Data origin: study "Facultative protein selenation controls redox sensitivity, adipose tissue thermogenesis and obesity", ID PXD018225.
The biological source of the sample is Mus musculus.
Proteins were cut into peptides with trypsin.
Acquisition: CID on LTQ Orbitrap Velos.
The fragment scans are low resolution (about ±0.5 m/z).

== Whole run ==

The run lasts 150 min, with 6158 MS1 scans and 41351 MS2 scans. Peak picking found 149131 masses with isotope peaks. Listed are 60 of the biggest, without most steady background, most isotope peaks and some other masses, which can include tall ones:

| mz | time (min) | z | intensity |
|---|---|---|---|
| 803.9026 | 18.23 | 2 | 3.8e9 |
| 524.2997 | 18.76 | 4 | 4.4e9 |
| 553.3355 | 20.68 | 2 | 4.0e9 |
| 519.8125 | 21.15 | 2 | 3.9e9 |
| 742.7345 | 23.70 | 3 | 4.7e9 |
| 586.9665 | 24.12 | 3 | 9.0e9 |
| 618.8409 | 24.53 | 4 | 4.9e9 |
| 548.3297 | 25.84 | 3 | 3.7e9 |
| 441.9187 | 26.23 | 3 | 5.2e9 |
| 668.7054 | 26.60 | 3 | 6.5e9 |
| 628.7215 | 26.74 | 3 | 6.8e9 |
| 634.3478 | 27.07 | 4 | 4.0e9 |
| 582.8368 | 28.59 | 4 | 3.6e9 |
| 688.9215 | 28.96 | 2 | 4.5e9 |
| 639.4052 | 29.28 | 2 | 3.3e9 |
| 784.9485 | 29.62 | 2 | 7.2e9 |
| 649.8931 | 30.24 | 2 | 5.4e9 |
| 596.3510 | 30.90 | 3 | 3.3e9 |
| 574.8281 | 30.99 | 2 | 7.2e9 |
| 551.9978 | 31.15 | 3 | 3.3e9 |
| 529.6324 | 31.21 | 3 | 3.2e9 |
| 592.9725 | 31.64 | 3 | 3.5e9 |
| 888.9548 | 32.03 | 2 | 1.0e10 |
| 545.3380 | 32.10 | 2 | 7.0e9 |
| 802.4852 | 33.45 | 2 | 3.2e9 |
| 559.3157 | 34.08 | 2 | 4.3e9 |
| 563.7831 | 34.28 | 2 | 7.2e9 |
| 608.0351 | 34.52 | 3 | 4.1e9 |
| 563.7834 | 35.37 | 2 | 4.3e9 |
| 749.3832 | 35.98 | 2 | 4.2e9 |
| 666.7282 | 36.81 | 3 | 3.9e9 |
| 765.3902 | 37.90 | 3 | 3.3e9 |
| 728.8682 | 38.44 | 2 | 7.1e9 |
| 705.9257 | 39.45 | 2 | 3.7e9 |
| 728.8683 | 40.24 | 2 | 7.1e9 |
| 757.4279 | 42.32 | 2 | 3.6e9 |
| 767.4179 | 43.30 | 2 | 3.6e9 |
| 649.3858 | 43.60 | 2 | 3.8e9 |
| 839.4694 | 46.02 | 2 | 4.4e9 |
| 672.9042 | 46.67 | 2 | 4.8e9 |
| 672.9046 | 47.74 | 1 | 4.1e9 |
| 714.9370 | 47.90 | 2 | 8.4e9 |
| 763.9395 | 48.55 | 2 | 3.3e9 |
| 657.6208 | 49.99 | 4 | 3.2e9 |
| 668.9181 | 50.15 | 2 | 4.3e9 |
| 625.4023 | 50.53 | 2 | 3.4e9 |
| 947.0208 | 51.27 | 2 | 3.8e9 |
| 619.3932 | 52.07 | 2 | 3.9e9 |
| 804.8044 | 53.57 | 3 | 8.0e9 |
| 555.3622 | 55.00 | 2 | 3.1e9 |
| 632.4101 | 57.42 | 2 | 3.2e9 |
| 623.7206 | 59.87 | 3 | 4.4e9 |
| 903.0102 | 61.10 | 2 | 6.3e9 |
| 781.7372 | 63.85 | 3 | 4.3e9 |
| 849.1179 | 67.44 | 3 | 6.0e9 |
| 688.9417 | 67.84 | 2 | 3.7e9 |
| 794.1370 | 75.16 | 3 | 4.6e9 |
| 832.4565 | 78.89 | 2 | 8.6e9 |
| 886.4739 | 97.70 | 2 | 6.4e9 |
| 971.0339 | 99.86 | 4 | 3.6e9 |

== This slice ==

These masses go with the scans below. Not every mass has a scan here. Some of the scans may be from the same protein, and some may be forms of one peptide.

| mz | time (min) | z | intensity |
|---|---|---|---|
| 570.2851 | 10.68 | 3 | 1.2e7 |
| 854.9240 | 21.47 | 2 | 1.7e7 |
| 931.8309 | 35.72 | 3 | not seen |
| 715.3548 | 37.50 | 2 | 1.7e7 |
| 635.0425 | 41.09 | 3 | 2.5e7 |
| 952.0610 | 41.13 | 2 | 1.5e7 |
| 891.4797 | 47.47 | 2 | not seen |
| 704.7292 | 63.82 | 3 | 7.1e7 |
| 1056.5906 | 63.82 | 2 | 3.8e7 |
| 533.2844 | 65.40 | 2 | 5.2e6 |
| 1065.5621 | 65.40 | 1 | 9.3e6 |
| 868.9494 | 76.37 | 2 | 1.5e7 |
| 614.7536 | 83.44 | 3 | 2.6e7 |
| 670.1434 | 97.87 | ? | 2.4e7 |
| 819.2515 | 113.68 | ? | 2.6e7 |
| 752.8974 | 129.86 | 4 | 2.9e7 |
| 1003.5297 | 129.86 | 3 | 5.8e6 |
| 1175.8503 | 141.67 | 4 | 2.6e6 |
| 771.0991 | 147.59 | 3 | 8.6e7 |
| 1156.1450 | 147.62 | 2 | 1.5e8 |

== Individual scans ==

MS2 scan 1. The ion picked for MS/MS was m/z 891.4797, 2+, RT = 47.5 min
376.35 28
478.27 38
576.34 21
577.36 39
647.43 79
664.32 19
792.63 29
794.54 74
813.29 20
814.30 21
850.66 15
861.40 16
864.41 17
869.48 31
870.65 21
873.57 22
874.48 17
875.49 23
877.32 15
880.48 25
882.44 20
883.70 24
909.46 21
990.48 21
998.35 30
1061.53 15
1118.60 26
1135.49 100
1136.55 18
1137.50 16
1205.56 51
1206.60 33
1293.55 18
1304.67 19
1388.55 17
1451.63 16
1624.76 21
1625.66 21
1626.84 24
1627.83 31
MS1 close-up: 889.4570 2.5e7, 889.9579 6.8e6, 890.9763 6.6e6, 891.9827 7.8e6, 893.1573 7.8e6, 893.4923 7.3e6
Possible sequences:
1. (tmt)-TFVSGAC(nem)DASIK(tmt) 99%
Source protein: Guanine nucleotide-binding protein G(I)/G(S)/G(T) subunit beta-2 (Gnb2, P62880)
Identified fragments: y1 +K(tmt) (376.35), y3 +SI (576.34), y4 +A (647.43), y6 +C(nem)D (990.48), y7 +A (1061.53), y8 +G (1118.60), y9 +S (1205.56), y10 +V (1304.67), y11 +F (1451.63), b2 +(tmt)-TF (478.27), b3 +V (577.36), b4 +S (664.32), b8 (1135.49), b10 +AS (1293.55), parent-H2O 2+ (882.44), b8 isotope (1136.55)

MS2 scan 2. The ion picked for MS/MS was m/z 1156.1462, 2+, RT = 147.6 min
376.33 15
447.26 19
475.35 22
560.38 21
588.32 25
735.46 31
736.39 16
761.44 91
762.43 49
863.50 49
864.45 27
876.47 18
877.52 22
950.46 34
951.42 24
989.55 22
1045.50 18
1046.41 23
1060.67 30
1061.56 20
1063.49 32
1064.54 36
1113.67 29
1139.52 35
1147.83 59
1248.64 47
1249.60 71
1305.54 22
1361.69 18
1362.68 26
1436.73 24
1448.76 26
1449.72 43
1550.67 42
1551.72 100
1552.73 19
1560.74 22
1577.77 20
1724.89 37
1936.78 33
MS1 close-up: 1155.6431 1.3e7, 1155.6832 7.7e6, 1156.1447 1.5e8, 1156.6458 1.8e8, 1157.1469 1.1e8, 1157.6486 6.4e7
Possible sequences:
1. (tmt)-MNLFQSITSALDNSLAK(tmt) 99%
Source protein: 2-oxoisovalerate dehydrogenase subunit beta, mitochondrial (Bckdhb, Q6P3A8)
Identified fragments: y1 +K(tmt) (376.33), y5 (761.44), y6 +D (876.47), y7 +L (989.55), y8 +A (1060.67), y10 +TS (1248.64), y11 +I (1361.69), y12 +S (1448.76), b2 +(tmt)-MN (475.35), b3 +L (588.32), b4 +F (735.46), b5 +Q (863.50), b6 +S (950.46), b7 +I (1063.49), b12 (1550.67), b7-H2O (1045.50), b7-NH3 (1046.41), b10-NH3 (1305.54), y2 or a2 (447.26), y3 or a3 (560.38), b4 isotope (736.39), y5 isotope (762.43), b5 isotope (864.45), b6 isotope (951.42), y8 isotope (1061.56)

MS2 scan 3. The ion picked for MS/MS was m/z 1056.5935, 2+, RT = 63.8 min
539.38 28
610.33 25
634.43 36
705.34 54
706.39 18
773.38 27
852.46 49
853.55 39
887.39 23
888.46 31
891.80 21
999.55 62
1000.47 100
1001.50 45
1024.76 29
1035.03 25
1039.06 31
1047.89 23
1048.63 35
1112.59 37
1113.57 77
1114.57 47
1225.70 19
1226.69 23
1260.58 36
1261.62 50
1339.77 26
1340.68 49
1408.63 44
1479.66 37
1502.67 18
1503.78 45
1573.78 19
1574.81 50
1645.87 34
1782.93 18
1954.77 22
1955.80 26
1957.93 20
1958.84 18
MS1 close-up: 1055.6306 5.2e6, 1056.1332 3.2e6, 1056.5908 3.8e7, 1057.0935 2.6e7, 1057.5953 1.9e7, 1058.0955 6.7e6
Possible sequences:
1. (tmt)-THAAYNLLFFASGGGK(tmt) 99%
Source protein: BOS complex subunit NCLN (Ncln, Q8VCM8)
Identified fragments: y5 (634.43), y6 +A (705.34), y7 +F (852.46), y8 +F (999.55), y9 +L (1112.59), y10 +L (1225.70), y11 +N (1339.77), y12 +Y (1502.67), y13 +A (1573.78), y15 2+ +HA (891.80), b3 +(tmt)-THA (539.38), b4 +A (610.33), b5 +Y (773.38), b6 +N (887.39), b7 +L (1000.47), b8 +L (1113.57), b9 +F (1260.58), parent-H2O 2+ (1047.89), y6 isotope (706.39), b7 isotope (1001.50), b8 isotope (1114.57)

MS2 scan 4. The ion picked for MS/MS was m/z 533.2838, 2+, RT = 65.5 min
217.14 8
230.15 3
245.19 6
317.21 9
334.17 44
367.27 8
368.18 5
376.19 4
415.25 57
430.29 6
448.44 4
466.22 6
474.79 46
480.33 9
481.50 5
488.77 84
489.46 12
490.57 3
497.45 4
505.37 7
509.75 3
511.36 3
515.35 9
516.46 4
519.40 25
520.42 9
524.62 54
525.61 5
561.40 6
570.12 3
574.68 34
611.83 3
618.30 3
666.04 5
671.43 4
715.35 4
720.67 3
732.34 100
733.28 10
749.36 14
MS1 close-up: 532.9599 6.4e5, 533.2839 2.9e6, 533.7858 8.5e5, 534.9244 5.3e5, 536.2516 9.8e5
Possible sequences:
1. (tmt)-SPFGNPFA 98%
Source protein: Disabled homolog 2 (Dab2, P98078)
Identified fragments: y3 +PFA (334.17), y5 +GN (505.37), y7 +PF (749.36), b1 +(tmt)-S (317.21), b3 +PF (561.40), b4 +G (618.30), b5 +N (732.34), b5-NH3 (715.35), parent-H2O 2+ (524.62), b5 isotope (733.28)

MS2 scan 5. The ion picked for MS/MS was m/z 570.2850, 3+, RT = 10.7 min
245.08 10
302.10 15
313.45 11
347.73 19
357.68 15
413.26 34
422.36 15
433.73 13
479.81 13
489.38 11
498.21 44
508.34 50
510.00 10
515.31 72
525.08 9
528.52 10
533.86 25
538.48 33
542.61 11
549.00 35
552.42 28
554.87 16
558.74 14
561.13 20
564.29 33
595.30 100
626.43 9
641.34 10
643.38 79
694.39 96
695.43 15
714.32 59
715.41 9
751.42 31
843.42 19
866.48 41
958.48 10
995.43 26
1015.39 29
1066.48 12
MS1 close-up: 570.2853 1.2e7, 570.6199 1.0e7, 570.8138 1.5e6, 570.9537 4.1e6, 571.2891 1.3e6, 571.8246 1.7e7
Possible sequences:
1. (tmt)-VGEAQETAEEFNR 90%
Source protein: Cyclin-D1-binding protein 1 (Ccndbp1, Q3TVC7)
Identified fragments: y5 (694.39), y5 2+ (347.73), y7 +TA (866.48), y7 2+ (433.73), y8 +E (995.43), y8 2+ (498.21), b3 +(tmt)-VGE (515.31), b5 +AQ (714.32), b6 +E (843.42), b6 2+ (422.36), b8 +TA (1015.39), b8 2+ (508.34), y8-H2O 2+ (489.38), b6-H2O 2+ (413.26), parent-H2O 3+ (564.29), y5 isotope (695.43), b5 isotope (715.41)

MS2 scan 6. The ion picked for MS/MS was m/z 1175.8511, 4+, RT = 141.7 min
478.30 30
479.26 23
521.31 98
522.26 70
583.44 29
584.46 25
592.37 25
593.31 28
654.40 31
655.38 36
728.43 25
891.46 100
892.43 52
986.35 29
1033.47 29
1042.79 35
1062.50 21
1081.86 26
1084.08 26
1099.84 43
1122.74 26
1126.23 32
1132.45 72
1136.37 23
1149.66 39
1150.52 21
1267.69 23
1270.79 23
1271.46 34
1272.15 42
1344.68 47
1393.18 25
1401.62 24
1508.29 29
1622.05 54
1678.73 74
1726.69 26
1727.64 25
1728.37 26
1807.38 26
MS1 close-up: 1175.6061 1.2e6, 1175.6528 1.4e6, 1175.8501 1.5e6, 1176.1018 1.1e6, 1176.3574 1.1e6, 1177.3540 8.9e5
Possible sequences:
1. (tmt)-ALSGGLYPVSAVLC(nem)DDEIMLTIK(tmt)PGEHGSTYGGN(deam)PLGC(nem)R 60%
2. (tmt)-ALSGGLYPVSAVLC(nem)DDEIMLTIK(tmt)PGEHGSTYGGNPLGC(nem)R isolated at M+1 10%
The extra dalton could be deamidation or an isotope peak.
Source protein: Ornithine aminotransferase, mitochondrial (Oat, P29758), if the peptide is right
Identified fragments for the leading candidate: y9 (1062.50), y12 2+ +GST (654.40), y18 2+ (1099.84), y21 2+ +MLT (1272.15), y23 2+ +EI (1393.18), y25 2+ +DD (1508.29), y26 2+ +C(nem) (1622.05), y26 3+ (1081.86), y27 2+ +L (1678.73), y28 2+ +V (1728.37), y30 2+ +SA (1807.38), y32 3+ +PV (1270.79), b6 (728.43), b7 +Y (891.46), b12 (1344.68), b19-H2O 2+ (1136.37), b7 isotope (892.43)

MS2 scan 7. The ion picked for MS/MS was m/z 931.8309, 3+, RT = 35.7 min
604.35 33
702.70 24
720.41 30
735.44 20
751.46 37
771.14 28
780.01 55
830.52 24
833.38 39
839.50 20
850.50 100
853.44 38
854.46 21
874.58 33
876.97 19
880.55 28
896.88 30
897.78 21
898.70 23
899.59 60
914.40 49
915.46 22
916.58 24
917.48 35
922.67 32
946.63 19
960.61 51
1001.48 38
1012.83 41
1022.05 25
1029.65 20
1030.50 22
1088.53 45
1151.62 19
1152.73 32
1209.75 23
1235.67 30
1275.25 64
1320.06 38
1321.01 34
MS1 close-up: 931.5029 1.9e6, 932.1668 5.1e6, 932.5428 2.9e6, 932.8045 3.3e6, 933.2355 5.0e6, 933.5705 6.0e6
Possible sequences:
1. (tmt)-K(tmt)GETPPSGTSSAFSSYFNNK(tmt) 90%
Source protein: Disabled homolog 2 (Dab2, P98078)
Identified fragments: y3 +NNK(tmt) (604.35), y4 +F (751.46), y5 +Y (914.40), y6 +S (1001.48), y7 +S (1088.53), y8 +F (1235.67), y16 2+ (960.61), b4 (874.58), b12 2+ (780.01), b13 2+ +F (853.44), b14 2+ +S (896.88), b16 2+ +SY (1022.05), b18 2+ +FN (1152.73), b19 2+ +N (1209.75), b11-H2O 2+ (735.44), b12-H2O 2+ (771.14), y5 isotope (915.46)

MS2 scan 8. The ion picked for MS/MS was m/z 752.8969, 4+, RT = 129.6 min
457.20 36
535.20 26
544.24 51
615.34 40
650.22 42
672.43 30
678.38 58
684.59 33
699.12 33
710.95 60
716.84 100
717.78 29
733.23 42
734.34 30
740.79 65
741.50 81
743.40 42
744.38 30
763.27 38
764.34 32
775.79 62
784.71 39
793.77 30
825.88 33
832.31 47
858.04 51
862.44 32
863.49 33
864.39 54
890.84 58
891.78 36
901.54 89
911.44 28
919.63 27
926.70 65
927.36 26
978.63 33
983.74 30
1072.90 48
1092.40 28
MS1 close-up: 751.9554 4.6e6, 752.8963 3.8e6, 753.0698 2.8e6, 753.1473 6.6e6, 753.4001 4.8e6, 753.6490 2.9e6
Possible sequences:
1. (tmt)-SIALVAEMIHTATLVHDDVIDDASSR 99%
Source protein: All trans-polyprenyl-diphosphate synthase PDSS1 (Pdss1, Q33DR2)
Identified fragments: y5 (535.20), y6 +D (650.22), y7 +I (763.27), y8 +V (862.44), y10 +DD (1092.40), y16 2+ (858.04), y17 2+ +H (926.70), b15 2+ (890.84), b13 2+ or b6 (784.71)

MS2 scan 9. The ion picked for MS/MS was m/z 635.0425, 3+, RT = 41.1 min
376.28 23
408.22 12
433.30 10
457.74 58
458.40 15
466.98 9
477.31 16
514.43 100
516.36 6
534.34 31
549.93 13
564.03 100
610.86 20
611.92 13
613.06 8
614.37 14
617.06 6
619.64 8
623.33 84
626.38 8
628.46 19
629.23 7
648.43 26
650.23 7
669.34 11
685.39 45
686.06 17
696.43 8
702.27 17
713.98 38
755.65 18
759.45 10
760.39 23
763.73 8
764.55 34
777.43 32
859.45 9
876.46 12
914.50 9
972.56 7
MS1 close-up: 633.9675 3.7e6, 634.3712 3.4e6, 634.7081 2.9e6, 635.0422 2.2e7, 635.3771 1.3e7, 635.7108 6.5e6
Possible sequences:
1. (tmt)-TSHFLVLVENGTK(tmt) 99%
Source protein: Ribosome assembly protein METTL17, mitochondrial (Mettl17, Q3U2U7)
Identified fragments: y1 +K(tmt) (376.28), y2 +T (477.31), y3 +G (534.34), y4 +N (648.43), y5 +E (777.43), y6 +V (876.46), b4 (702.27), b5 2+ +L (408.22), b6 +V (914.50), b6 2+ (457.74), b7 2+ +L (514.43), b8 2+ +V (564.03), b9 2+ +E (628.46), b10 2+ +N (685.39), b11 2+ +G (713.98), b12 2+ +T (764.55), y3-H2O (516.36), y5-H2O (759.45), y5-NH3 (760.39), y6-NH3 (859.45), y7-NH3 (972.56), b12-H2O 2+ (755.65)

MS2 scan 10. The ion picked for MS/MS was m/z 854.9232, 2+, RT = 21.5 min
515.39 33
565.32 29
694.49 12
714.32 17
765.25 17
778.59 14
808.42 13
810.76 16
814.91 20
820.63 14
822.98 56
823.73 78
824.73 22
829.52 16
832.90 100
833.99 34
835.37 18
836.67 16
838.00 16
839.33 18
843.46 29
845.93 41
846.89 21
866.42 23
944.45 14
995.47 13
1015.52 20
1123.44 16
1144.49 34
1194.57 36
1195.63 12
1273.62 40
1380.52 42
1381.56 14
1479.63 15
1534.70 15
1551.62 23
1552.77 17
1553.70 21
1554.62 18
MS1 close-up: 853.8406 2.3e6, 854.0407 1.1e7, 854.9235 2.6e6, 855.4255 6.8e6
The same neutral mass as scan 5, in a different charge state, but 11 min later. Recurring here: that scan's b3, b5, b6, b8, y5, y7 and y8.
Possible sequences:
1. (tmt)-VGEAQETAEEFNR 99%
Source protein: Cyclin-D1-binding protein 1 (Ccndbp1, Q3TVC7)
Identified fragments: y4 (565.32), y5 +E (694.49), y6 +A (765.25), y7 +T (866.42), y8 +E (995.47), y9 +Q (1123.44), y10 +A (1194.57), y12 +GE (1380.52), b3 +(tmt)-VGE (515.39), b5 +AQ (714.32), b6 +E (843.46), b7 +T (944.45), b8 +A (1015.52), b9 +E (1144.49), b10 +E (1273.62), b12 +FN (1534.70), parent-H2O 2+ (845.93), y10 isotope (1195.63), y12 isotope (1381.56)

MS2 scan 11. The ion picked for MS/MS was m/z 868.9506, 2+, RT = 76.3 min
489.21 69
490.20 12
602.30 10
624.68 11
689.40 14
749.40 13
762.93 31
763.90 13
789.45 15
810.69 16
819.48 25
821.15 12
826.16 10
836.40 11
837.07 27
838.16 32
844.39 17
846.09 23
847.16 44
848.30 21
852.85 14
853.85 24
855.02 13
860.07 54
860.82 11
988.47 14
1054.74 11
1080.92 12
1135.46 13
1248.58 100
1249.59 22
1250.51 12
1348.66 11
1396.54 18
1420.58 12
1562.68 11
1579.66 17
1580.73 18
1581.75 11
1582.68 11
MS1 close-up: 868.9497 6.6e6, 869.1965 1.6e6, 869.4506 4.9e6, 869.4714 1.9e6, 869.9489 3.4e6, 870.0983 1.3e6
Possible sequences:
1. (tmt)-SGDLFNC(nem)GSLTIR 99%
Source protein: 2-oxoisovalerate dehydrogenase subunit beta, mitochondrial (Bckdhb, Q6P3A8)
Identified fragments: y8 (988.47), y9 +F (1135.46), y10 +L (1248.58), y12 +GD (1420.58), b3 +(tmt)-SGD (489.21), b4 +L (602.30), b5 +F (749.40), b10 (1348.66), b12 +TI (1562.68), parent-H2O 2+ (860.07), b3 isotope (490.20), y10 isotope (1249.59)

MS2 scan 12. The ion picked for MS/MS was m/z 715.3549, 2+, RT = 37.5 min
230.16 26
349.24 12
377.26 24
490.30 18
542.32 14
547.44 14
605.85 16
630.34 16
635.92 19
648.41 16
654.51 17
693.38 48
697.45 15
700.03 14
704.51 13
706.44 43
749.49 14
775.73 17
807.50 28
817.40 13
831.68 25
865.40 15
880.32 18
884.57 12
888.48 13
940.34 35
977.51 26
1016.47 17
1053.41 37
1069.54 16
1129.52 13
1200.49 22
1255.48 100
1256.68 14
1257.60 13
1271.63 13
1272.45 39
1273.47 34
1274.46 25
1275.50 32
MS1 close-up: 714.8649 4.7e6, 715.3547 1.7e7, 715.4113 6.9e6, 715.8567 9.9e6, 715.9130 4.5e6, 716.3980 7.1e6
Possible sequences:
1. (tmt)-FLGTTC(nem)YDR 99%
Source protein: U4/U6 small nuclear ribonucleoprotein Prp4 (Prpf4, Q9DAW6)
Identified fragments: y7 (940.34), y8 +L (1053.41), b1 +(tmt)-F (377.26), b2 +L (490.30), b3 +G (547.44), b4 +T (648.41), b5 +T (749.49), b6 +C(nem) (977.51), b8 +YD (1255.48), y6-H2O (865.40), b4-H2O (630.34), a1 (349.24), parent-H2O 2+ (706.44)

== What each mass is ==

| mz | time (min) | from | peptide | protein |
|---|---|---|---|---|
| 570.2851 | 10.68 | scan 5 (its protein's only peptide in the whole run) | (tmt)-VGEAQETAEEFNR | Ccndbp1 (rests on one peptide) |
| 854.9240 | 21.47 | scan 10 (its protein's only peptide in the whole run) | (tmt)-VGEAQETAEEFNR | Ccndbp1 (rests on one peptide) |
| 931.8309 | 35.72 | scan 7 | (tmt)-K(tmt)GETPPSGTSSAFSSYFNNK(tmt) | Dab2 |
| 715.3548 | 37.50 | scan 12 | (tmt)-FLGTTC(nem)YDR | Prpf4 |
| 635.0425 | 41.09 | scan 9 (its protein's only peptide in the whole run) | (tmt)-TSHFLVLVENGTK(tmt) | Mettl17 (rests on one peptide) |
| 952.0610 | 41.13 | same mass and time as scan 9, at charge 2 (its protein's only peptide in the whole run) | (tmt)-TSHFLVLVENGTK(tmt) | Mettl17 (rests on one peptide) |
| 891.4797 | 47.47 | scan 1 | (tmt)-TFVSGAC(nem)DASIK(tmt) | Gnb2 |
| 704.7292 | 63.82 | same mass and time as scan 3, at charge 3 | (tmt)-THAAYNLLFFASGGGK(tmt) | Ncln |
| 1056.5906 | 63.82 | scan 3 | (tmt)-THAAYNLLFFASGGGK(tmt) | Ncln |
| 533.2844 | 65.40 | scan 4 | (tmt)-SPFGNPFA | Dab2 |
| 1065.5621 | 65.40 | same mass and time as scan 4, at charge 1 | (tmt)-SPFGNPFA | Dab2 |
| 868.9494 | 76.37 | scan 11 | (tmt)-SGDLFNC(nem)GSLTIR | Bckdhb |
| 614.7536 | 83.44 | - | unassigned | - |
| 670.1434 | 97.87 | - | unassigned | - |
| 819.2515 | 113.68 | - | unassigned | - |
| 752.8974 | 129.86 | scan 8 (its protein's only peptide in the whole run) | (tmt)-SIALVAEMIHTATLVHDDVIDDASSR | Pdss1 (rests on one peptide) |
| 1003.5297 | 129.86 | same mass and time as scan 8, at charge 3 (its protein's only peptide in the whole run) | (tmt)-SIALVAEMIHTATLVHDDVIDDASSR | Pdss1 (rests on one peptide) |
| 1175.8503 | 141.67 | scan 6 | (tmt)-ALSGGLYPVSAVLC(nem)DDEIMLTIK(tmt)PGEHGSTYGGN(deam)PLGC(nem)R (uncertain) | Oat, if the peptide is right |
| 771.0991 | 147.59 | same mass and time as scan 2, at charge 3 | (tmt)-MNLFQSITSALDNSLAK(tmt) | Bckdhb |
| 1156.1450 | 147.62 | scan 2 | (tmt)-MNLFQSITSALDNSLAK(tmt) | Bckdhb |

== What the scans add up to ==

- Scans 2 and 11: 2 peptides of 2-oxoisovalerate dehydrogenase subunit beta, mitochondrial (Bckdhb, Q6P3A8). These scans cover residues 69-85 and 169-181 of its 390 residues.
- Scans 4 and 7: 2 peptides of Disabled homolog 2 (Dab2, P98078). These scans cover residues 668-687 and 759-766 of its 766 residues.